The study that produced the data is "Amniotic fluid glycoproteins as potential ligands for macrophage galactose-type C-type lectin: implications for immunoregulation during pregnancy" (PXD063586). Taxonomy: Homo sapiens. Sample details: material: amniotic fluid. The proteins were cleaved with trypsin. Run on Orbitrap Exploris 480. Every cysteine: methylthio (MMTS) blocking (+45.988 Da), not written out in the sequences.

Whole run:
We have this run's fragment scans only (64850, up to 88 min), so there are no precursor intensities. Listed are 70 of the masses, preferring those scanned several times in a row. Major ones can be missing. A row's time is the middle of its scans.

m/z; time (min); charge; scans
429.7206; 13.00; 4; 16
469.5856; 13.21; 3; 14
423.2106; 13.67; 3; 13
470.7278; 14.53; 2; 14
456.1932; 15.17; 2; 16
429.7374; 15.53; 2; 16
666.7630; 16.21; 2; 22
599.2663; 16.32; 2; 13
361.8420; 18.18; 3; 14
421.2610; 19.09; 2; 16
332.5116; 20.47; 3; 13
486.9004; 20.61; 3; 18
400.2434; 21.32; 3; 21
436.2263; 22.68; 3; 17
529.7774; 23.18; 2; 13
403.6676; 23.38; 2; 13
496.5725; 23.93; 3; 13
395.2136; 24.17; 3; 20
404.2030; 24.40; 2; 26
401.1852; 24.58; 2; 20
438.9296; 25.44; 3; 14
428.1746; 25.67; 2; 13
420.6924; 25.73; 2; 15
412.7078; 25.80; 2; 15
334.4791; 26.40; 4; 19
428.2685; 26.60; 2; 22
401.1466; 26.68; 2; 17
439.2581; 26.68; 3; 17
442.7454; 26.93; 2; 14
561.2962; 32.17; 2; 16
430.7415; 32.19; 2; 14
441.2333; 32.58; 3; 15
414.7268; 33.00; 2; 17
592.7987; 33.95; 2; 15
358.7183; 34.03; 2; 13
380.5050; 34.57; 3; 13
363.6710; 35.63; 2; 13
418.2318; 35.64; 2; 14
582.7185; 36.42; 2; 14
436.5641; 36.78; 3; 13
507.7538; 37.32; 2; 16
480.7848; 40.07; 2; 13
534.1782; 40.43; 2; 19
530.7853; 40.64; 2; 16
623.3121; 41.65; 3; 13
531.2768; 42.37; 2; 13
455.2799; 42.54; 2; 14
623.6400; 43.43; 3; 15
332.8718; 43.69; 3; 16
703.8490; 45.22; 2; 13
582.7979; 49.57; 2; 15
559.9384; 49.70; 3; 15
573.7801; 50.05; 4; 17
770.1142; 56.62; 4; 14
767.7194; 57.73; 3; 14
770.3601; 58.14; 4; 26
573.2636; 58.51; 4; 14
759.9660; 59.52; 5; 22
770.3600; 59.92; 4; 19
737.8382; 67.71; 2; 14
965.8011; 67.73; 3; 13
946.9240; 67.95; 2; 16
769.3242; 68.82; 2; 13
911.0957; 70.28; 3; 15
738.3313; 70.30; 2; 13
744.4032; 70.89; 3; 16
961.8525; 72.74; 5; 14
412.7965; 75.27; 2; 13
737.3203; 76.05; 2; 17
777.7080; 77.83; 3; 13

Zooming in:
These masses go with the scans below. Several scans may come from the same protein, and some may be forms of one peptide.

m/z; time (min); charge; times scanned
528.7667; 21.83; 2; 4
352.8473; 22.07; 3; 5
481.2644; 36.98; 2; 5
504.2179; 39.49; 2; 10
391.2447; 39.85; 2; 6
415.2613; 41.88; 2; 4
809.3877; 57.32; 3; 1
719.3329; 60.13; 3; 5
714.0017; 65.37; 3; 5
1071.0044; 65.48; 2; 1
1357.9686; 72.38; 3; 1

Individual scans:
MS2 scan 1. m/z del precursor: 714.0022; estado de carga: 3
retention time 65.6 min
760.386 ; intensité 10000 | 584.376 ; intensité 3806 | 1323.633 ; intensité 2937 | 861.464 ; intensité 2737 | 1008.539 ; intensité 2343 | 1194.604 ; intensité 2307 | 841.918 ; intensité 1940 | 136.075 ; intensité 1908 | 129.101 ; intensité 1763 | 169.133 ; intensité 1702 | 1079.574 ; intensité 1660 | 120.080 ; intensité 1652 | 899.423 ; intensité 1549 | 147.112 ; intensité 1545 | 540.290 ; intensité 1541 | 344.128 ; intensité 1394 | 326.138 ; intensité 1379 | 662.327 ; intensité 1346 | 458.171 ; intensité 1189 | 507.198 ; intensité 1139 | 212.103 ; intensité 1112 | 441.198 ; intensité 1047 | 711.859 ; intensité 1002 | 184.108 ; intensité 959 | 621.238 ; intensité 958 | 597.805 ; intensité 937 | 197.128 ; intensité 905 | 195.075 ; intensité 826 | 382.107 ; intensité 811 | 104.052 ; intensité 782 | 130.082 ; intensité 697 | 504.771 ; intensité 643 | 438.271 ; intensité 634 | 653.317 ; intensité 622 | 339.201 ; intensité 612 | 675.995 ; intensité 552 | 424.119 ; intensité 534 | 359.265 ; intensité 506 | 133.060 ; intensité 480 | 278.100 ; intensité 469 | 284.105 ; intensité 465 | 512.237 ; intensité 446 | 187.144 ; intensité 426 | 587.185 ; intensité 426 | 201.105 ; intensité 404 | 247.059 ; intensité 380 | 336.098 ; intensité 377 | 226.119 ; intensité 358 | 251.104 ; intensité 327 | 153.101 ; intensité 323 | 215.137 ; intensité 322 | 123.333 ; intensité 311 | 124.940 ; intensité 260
What each peak is:
- 147.112: y1 +K
- 359.265: y3 +LV
- 584.376: y5 +PQ
- 861.464: y7 +CK
- 1008.539: y8 +F
- 504.771: y8++
- 1079.574: y9 +A
- 540.290: y9++
- 1194.604: y10 +D
- 597.805: y10++
- 1323.633: y11 +E
- 662.327: y11++
- 711.859: y12++ +V
- 760.386: y13++ +P
- 841.918: y14++ +Y
- 899.423: y15++ +D
- 212.103: b2 +NP
- 458.171: b4 +MD
- 621.238: b5 +Y
- 129.101: y1-H2O
- 653.317: y11-H2O++
- 195.075: b2-NH3
- 184.108: a2
- 169.133: int. PV-CO
- 197.128: int. PV
- 226.119: int. PQ
- 278.100: int. CK
- 339.201: int. PQL
- 344.128: int. PMD
- 438.271: int. PQLV
- 441.198: int. PVED
- 512.237: int. PVEDA
- 104.052: imm M
- 120.080: imm F
- 136.075: imm Y
Possible identities:
#1 NPMDYPVEDAFCKPQLVK	99%
Protein: Retinoic acid-induced protein 3 (GPRC5A, Q8NFJ5)

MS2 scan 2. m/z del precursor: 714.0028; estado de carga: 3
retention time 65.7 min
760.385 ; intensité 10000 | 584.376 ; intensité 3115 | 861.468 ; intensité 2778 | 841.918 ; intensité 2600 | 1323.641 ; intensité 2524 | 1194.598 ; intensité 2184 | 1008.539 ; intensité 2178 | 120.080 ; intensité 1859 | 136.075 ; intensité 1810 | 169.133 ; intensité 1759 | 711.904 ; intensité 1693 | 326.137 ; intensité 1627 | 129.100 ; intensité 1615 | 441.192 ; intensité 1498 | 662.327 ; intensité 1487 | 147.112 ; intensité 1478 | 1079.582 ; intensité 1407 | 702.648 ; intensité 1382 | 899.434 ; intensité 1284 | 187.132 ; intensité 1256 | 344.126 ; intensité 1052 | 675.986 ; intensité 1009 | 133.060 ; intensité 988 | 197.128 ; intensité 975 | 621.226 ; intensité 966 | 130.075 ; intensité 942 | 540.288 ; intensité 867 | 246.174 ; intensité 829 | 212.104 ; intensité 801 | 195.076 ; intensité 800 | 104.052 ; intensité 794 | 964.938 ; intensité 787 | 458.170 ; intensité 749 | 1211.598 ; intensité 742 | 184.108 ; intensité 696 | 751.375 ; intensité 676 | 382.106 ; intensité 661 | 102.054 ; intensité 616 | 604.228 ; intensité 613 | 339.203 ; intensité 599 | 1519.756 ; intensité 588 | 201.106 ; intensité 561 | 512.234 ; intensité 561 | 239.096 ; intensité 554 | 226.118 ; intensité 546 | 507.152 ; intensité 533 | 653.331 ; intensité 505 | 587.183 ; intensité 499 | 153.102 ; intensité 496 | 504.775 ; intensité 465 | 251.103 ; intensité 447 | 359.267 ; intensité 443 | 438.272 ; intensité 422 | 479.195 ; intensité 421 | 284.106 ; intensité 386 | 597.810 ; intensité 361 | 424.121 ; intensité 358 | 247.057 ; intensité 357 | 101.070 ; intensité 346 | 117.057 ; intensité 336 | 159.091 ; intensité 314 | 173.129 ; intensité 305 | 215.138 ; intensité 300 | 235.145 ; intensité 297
Same precursor as scan 1 and at about the same time. Recurring here: that scan's y9++, y10, y10++, y11, y11++, y13++, y14++ and y15++.
What each peak is:
- 147.112: y1 +K
- 359.267: y3 +LV
- 584.376: y5 +PQ
- 861.468: y7 +CK
- 1008.539: y8 +F
- 504.775: y8++
- 1079.582: y9 +A
- 540.288: y9++
- 1194.598: y10 +D
- 597.810: y10++
- 1323.641: y11 +E
- 662.327: y11++
- 1519.756: y13 +PV
- 760.385: y13++
- 841.918: y14++ +Y
- 899.434: y15++ +D
- 964.938: y16++ +M
- 675.986: y17+++ +P
- 212.104: b2 +NP
- 458.170: b4 +MD
- 621.226: b5 +Y
- 653.331: y11-H2O++
- 751.375: y13-H2O++
- 195.076: b2-NH3
- 184.108: a2
- 169.133: int. PV-CO
- 197.128: int. PV
- 226.118: int. PQ
- 339.203: int. PQL
- 344.126: int. PMD
- 438.272: int. PQLV
- 512.234: int. PVEDA
- 101.070: imm Q
- 102.054: imm E
- 104.052: imm M
- 120.080: imm F
- 136.075: imm Y
Possible identities:
#1 NPMDYPVEDAFCKPQLVK	99%
Protein: Retinoic acid-induced protein 3 (GPRC5A, Q8NFJ5)

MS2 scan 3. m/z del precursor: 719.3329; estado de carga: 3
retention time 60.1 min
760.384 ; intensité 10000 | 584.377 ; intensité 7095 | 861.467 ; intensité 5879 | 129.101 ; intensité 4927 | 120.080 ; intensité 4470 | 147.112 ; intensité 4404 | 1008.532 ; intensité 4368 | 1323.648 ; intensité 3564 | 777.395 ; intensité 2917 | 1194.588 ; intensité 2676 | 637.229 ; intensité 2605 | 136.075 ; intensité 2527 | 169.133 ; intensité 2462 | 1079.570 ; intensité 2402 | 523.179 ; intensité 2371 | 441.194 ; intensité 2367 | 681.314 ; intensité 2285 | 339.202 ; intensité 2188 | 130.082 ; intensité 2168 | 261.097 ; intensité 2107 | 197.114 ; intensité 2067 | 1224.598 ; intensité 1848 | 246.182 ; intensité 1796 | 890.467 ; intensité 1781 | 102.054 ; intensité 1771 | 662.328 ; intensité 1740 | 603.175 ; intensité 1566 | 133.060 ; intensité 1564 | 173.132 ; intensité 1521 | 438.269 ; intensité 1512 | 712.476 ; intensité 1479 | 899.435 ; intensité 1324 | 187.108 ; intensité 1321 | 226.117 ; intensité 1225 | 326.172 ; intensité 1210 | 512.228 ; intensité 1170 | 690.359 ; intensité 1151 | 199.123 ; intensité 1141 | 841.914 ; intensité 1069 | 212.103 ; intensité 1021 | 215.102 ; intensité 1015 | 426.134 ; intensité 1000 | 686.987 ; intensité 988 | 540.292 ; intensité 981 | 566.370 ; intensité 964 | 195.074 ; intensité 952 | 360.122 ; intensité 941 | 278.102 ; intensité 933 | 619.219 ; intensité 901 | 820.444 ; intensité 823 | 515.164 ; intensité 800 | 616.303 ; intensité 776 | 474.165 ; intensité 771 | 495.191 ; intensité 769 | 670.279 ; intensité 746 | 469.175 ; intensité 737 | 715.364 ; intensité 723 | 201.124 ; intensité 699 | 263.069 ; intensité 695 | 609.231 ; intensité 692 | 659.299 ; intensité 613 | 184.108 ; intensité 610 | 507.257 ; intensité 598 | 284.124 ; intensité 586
Relative to scan 2, this peptide measures about 15.99 Da heavier. Recurring here: scan 2's y9, y9++, y10, y11, y11++, y13++, y14++ and y15++. Shifted by that mass: scan 2's b4 to 474.165, b5 to 637.229.
What each peak is:
- 147.112: y1 +K
- 246.182: y2 +V
- 584.377: y5 +PQL
- 712.476: y6 +K
- 861.467: y7 +C
- 1008.532: y8 +F
- 1079.570: y9 +A
- 540.292: y9++
- 1194.588: y10 +D
- 1323.648: y11 +E
- 662.328: y11++
- 760.384: y13++ +PV
- 841.914: y14++ +Y
- 899.435: y15++ +D
- 212.103: b2 +NP
- 474.165: b4 +M[Oxidation]D
- 637.229: b5 +Y
- 129.101: y1-H2O
- 195.074: b2-NH3
- 619.219: b5-H2O
- 670.279: b6-CH4SO
- 184.108: a2
- 609.231: a5
- 226.117: int. PQ
- 263.069: int. M[Oxidation]D
- 278.102: int. CK
- 326.172: int. PVE
- 339.202: int. PQL
- 360.122: int. PM[Oxidation]D
- 426.134: int. M[Oxidation]DY
- 438.269: int. PQLV
- 659.299: int. PVEDAF
- 102.054: imm E
- 120.080: imm F
- 136.075: imm Y
Possible identities:
#1 NPM[Oxidation]DYPVEDAFCKPQLVK	99%
Protein: Retinoic acid-induced protein 3 (GPRC5A, Q8NFJ5)

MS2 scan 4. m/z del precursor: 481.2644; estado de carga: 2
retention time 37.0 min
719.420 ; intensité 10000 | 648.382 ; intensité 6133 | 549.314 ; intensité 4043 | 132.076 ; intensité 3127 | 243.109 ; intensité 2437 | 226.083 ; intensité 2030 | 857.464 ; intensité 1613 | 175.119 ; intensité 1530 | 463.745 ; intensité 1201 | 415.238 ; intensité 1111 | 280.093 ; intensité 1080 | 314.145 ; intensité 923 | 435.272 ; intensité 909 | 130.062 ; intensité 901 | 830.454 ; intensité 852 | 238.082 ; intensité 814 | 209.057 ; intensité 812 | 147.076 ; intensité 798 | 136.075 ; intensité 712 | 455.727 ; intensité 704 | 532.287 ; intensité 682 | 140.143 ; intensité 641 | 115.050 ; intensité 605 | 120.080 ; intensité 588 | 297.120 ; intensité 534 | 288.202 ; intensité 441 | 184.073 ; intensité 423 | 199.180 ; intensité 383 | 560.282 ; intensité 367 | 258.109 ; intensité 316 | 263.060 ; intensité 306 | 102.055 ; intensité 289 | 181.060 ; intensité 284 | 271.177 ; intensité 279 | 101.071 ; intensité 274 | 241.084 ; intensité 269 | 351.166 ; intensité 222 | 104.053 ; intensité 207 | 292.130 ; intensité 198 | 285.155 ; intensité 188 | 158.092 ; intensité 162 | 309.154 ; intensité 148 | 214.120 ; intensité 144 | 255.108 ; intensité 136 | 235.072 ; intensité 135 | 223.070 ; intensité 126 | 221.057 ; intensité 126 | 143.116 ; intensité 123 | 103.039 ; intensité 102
What each peak is:
- 175.119: y1 +R
- 288.202: y2 +L
- 435.272: y3 +F
- 549.314: y4 +N
- 648.382: y5 +V
- 719.420: y6 +A
- 243.109: b2 +NQ
- 314.145: b3 +A
- 158.092: y1-NH3
- 271.177: y2-NH3
- 532.287: y4-NH3
- 830.454: y7-NH3
- 226.083: b2-NH3
- 297.120: b3-NH3
- 214.120: int. VN
- 285.155: int. AVN
- 101.071: imm Q
- 120.080: imm F
Possible identities:
#1 NQAVNFLR	99%
Protein: Charged multivesicular body protein 1b (CHMP1B, Q7LBR1)

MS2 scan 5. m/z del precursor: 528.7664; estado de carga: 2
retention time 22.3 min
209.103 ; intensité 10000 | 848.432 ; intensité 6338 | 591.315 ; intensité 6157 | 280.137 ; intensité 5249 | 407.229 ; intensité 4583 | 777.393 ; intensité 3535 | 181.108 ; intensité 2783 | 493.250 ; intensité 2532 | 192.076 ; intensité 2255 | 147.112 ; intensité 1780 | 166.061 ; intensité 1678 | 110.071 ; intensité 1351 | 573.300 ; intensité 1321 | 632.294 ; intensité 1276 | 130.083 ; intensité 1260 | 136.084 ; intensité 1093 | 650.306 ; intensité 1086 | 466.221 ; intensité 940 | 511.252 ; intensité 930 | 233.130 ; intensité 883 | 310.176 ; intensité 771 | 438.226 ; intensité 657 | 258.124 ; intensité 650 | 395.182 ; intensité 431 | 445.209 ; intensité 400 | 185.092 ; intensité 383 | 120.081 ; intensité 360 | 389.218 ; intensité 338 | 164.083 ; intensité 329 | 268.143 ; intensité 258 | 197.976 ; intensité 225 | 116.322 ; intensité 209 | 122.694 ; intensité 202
What each peak is:
- 147.112: y1 +K
- 310.176: y2 +Y
- 407.229: y3 +P
- 591.315: y5 +PS
- 777.393: y6 +W
- 848.432: y7 +A
- 493.250: y8++ +H
- 209.103: b2 +AH
- 280.137: b3 +A
- 466.221: b4 +W
- 650.306: b6 +PS
- 389.218: y3-H2O
- 573.300: y5-H2O
- 632.294: b6-H2O
- 181.108: a2
- 438.226: a4
- 185.092: int. PS
- 258.124: int. AW
- 395.182: int. HAW
- 445.209: int. PSPY
- 110.071: imm H
Possible identities:
#1 AHAWPSPYK	99%
Protein: Retinoic acid-induced protein 3 (GPRC5A, Q8NFJ5)

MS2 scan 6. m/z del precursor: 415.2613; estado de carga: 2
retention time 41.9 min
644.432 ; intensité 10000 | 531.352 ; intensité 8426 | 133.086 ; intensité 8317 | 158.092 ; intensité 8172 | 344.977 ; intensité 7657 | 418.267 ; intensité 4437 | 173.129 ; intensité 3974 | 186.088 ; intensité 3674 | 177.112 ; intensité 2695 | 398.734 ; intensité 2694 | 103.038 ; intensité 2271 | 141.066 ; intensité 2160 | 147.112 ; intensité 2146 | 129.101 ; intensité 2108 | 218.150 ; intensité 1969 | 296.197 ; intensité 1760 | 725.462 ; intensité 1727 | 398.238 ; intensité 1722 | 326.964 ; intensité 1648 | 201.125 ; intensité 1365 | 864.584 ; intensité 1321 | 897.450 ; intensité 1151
What each peak is:
- 147.112: y1 +K
- 218.150: y2 +A
- 418.267: y4 +SL
- 531.352: y5 +L
- 644.432: y6 +L
- 186.088: b2 +NA
- 129.101: y1-H2O
- 201.125: y2-NH3
- 158.092: a2
Possible identities:
#1 NALLSLAK	95%
Protein: Annexin A1 (ANXA1, P04083)

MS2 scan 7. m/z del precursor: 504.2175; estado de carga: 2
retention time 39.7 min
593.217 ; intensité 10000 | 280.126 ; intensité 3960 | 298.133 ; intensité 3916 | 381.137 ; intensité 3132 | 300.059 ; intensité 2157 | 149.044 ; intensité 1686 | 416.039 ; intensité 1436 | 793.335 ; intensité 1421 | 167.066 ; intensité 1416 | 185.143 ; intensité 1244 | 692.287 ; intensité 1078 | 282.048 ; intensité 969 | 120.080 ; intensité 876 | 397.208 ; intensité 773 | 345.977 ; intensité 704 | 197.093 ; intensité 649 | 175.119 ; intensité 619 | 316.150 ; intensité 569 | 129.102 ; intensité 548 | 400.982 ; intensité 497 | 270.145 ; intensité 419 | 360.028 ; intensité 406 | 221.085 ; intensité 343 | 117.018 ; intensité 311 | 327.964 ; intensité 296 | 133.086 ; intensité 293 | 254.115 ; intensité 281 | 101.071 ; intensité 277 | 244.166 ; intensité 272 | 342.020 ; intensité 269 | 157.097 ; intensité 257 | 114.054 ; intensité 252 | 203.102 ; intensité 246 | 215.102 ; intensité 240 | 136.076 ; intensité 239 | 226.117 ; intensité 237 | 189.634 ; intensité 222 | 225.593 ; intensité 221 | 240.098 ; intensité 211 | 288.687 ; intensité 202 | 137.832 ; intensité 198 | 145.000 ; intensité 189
What each peak is:
- 175.119: y1 +R
- 381.137: y3 +GC
- 593.217: y5 +PD
- 692.287: y6 +V
- 793.335: y7 +T
- 114.054: b1 +[Acetyl]-A
- 215.102: b2 +T
- 316.150: b3 +T
- 197.093: b2-H2O
- 397.208: b4-H2O
- 203.102: int. TT
Possible identities:
#1 [Acetyl]-ATTVPDGCR	99%
Protein: Retinoic acid-induced protein 3 (GPRC5A, Q8NFJ5)

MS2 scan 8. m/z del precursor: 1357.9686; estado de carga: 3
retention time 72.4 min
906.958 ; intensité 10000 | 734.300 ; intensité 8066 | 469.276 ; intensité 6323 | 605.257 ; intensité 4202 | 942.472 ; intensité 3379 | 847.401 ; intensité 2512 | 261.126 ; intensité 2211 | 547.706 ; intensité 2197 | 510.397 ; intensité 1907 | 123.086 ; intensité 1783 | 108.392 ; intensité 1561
What each peak is:
- 469.276: y4
- 906.958: y15++
- 942.472: y16++ +A
- 261.126: b2 +[Delta:H(2)C(2)]-AY
- 605.257: b5 +SQE
- 734.300: b6 +E
Possible identities:
#1 [Delta:H(2)C(2)]-AYSQEEITQGFEETGDTLYAPYSTHFQLQNQPPQK	40%
Protein: Retinoic acid-induced protein 3 (GPRC5A, Q8NFJ5), if the peptide is right

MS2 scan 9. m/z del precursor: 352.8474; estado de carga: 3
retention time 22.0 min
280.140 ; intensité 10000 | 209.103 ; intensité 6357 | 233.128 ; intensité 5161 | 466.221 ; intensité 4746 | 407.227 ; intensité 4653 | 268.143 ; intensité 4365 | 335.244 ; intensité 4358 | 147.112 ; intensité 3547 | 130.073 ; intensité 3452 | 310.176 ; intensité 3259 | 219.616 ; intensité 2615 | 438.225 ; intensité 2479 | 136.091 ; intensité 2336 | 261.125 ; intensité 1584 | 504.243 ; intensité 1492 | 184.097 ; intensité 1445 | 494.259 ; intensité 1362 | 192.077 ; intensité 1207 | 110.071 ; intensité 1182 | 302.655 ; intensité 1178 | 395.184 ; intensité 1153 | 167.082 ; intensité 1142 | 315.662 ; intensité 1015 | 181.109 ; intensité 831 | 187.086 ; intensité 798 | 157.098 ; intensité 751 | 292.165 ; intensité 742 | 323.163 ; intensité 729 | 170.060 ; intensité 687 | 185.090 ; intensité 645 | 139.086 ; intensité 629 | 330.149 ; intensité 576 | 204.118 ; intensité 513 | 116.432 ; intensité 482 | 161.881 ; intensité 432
Same neutral mass as scan 5, at another charge and at about the same time. The peaks in common include scan 5's b2, b3, b4, y1, y2 and y3.
What each peak is:
- 147.112: y1 +K
- 310.176: y2 +Y
- 407.227: y3 +P
- 204.118: y3++
- 494.259: y4 +S
- 209.103: b2 +AH
- 280.140: b3 +A
- 466.221: b4 +W
- 292.165: y2-H2O
- 181.109: a2
- 438.225: a4
- 157.098: int. PS-CO
- 167.082: int. PS-H2O
- 185.090: int. PS
- 233.128: int. PY-CO
- 261.125: int. PY
- 395.184: int. HAW
- 110.071: imm H
Possible identities:
#1 AHAWPSPYK	99%
Protein: Retinoic acid-induced protein 3 (GPRC5A, Q8NFJ5)

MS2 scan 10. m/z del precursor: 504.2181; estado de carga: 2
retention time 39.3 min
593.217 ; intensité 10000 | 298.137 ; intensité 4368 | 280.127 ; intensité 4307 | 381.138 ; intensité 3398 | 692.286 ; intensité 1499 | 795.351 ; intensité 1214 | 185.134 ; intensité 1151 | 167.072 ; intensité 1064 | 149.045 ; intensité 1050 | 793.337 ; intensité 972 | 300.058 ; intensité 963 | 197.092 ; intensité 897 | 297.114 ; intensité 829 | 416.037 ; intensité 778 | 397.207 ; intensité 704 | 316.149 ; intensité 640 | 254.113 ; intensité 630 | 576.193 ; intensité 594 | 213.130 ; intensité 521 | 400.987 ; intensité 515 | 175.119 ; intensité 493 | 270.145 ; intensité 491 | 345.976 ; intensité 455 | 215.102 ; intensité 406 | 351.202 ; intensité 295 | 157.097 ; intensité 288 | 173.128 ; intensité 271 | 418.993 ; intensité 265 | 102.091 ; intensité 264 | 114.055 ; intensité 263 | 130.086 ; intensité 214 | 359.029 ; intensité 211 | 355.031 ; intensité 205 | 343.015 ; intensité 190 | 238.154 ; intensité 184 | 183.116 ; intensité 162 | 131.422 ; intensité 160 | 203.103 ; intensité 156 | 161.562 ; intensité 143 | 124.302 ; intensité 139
Same precursor as scan 7 and at about the same time. The peaks in common include scan 7's b1, b2, b3, y1, y3, y5, y6 and y7.
What each peak is:
- 175.119: y1 +R
- 381.138: y3 +GC
- 593.217: y5 +PD
- 297.114: y5++
- 692.286: y6 +V
- 793.337: y7 +T
- 114.055: b1 +[Acetyl]-A
- 215.102: b2 +T
- 316.149: b3 +T
- 576.193: y5-NH3
- 197.092: b2-H2O
- 298.137: b3-H2O
- 397.207: b4-H2O
- 203.103: int. TT
Possible identities:
#1 [Acetyl]-ATTVPDGCR	99%
Protein: Retinoic acid-induced protein 3 (GPRC5A, Q8NFJ5)

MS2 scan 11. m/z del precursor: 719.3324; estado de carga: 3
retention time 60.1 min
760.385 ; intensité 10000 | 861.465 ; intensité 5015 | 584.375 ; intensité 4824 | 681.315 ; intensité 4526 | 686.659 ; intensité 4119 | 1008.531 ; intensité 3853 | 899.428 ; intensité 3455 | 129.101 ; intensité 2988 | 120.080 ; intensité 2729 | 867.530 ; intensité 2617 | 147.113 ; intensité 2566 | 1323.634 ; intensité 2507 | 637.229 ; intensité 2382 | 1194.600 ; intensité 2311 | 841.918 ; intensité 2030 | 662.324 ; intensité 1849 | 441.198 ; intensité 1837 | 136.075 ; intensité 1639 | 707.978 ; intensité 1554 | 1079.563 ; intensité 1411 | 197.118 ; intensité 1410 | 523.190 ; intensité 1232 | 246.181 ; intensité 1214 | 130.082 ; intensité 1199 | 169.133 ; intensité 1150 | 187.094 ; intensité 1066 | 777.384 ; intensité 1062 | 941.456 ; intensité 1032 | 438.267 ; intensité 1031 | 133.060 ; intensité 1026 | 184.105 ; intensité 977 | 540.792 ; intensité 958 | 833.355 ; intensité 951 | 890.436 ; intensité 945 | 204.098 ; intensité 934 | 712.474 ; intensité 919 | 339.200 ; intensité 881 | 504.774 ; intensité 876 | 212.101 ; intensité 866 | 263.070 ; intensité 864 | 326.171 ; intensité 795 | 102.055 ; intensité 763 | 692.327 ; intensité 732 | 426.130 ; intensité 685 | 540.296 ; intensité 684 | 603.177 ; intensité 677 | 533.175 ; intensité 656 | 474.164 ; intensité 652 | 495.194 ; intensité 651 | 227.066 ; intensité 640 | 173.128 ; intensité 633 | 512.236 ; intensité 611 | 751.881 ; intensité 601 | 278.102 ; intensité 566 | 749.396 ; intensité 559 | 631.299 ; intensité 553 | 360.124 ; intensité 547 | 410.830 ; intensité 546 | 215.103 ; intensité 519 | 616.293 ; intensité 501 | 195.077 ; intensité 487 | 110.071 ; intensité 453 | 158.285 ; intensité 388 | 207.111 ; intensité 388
The same precursor as scan 3 and at about the same time. The peaks in common include that scan's y9, y9++, y10, y11, y11++, y13++, y14++ and y15++.
What each peak is:
- 147.113: y1 +K
- 246.181: y2 +V
- 584.375: y5 +PQL
- 712.474: y6 +K
- 861.465: y7 +C
- 1008.531: y8 +F
- 504.774: y8++
- 1079.563: y9 +A
- 540.296: y9++
- 1194.600: y10 +D
- 1323.634: y11 +E
- 662.324: y11++
- 760.385: y13++ +PV
- 841.918: y14++ +Y
- 899.428: y15++ +D
- 681.315: y17+++ +PM[Oxidation]
- 212.101: b2 +NP
- 474.164: b4 +M[Oxidation]D
- 637.229: b5 +Y
- 833.355: b7 +PV
- 129.101: y1-H2O
- 751.881: y13-NH3++
- 890.436: y15-H2O++
- 195.077: b2-NH3
- 184.105: a2
- 263.070: int. M[Oxidation]D
- 326.171: int. PVE
- 339.200: int. PQL
- 360.124: int. PM[Oxidation]D
- 426.130: int. M[Oxidation]DY
- 441.198: int. PVED
- 512.236: int. PVEDA
- 102.055: imm E
- 120.080: imm F
- 136.075: imm Y
Possible identities:
#1 NPM[Oxidation]DYPVEDAFCKPQLVK	99%
Protein: Retinoic acid-induced protein 3 (GPRC5A, Q8NFJ5)

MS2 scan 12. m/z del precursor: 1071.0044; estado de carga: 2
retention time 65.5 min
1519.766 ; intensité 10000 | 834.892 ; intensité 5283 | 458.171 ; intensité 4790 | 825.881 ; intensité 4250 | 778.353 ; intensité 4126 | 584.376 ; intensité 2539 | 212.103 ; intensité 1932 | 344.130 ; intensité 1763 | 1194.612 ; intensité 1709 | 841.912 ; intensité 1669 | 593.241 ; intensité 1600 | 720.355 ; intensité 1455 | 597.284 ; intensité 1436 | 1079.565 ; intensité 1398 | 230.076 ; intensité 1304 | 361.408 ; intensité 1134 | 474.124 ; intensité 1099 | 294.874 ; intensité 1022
What each peak is:
- 584.376: y5
- 1079.565: y9
- 1194.612: y10 +D
- 1519.766: y13 +PVE
- 841.912: y14++ +Y
- 212.103: b2 +NP
- 458.171: b4 +MD
- 344.130: int. PMD
Possible identities:
#1 NPMDYPVEDAFCKPQLVK via the M+1 peak	90%
Protein: Retinoic acid-induced protein 3 (GPRC5A, Q8NFJ5)

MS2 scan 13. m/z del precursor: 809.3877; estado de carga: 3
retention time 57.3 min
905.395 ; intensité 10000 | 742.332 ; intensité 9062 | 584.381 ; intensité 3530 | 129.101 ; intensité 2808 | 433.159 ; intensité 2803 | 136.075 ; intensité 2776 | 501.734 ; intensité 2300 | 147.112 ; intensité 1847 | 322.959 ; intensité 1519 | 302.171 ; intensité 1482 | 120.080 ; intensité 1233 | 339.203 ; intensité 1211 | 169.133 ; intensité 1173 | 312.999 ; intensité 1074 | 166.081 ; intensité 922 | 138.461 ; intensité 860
What each peak is:
- 147.112: y1 +K
- 584.381: y5
- 742.332: b6
- 905.395: b7 +Y
- 501.734: b8++ +P
- 129.101: y1-H2O
- 339.203: int. PQL
- 120.080: imm F
- 136.075: imm Y
Possible identities:
#1 QRNPMDYPVEDAFCKPQLVK via the M+2 peak	90%
Protein: Retinoic acid-induced protein 3 (GPRC5A, Q8NFJ5)

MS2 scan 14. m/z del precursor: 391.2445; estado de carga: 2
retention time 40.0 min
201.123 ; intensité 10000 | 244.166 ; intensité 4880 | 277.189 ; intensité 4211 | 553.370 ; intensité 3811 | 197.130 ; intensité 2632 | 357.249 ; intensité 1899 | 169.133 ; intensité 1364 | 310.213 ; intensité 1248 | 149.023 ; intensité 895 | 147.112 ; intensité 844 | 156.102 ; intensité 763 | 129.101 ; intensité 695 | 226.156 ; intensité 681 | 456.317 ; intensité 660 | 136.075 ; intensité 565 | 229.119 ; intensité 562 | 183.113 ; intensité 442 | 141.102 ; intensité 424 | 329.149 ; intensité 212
What each peak is:
- 147.112: y1 +K
- 244.166: y2 +P
- 357.249: y3 +L
- 456.317: y4 +V
- 553.370: y5 +P
- 277.189: y5++
- 229.119: b2 +DI
- 129.101: y1-H2O
- 226.156: y2-H2O
- 201.123: a2
- 169.133: int. PV-CO
- 197.130: int. PV
- 310.213: int. IPV
Possible identities:
#1 DIPVLPK	99%
Protein: Mucin-like protein 1 (MUCL1, Q96DR8)

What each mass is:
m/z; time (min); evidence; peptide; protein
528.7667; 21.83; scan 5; AHAWPSPYK; GPRC5A
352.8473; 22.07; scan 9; AHAWPSPYK; GPRC5A
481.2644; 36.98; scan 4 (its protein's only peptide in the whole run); NQAVNFLR; CHMP1B (rests on one peptide)
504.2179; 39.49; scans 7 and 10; [Acetyl]-ATTVPDGCR; GPRC5A
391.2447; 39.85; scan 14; DIPVLPK; MUCL1
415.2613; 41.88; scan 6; NALLSLAK; ANXA1
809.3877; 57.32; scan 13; QRNPMDYPVEDAFCKPQLVK via the M+2 peak; GPRC5A
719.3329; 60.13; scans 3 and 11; NPM[Oxidation]DYPVEDAFCKPQLVK; GPRC5A
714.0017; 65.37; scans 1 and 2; NPMDYPVEDAFCKPQLVK; GPRC5A
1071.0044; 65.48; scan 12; NPMDYPVEDAFCKPQLVK via the M+1 peak; GPRC5A
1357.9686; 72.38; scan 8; [Delta:H(2)C(2)]-AYSQEEITQGFEETGDTLYAPYSTHFQLQNQPPQK (only a guess); GPRC5A, if the peptide is right

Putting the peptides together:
- Scans 1, 2, 3, 5, 7, 9, 10, 11, 12 and 13: 4 peptides of Retinoic acid-induced protein 3 (GPRC5A, Q8NFJ5). These scans cover residues 2-10, 271-290 and 340-348 of its 357 residues. Scan 8 may belong here too.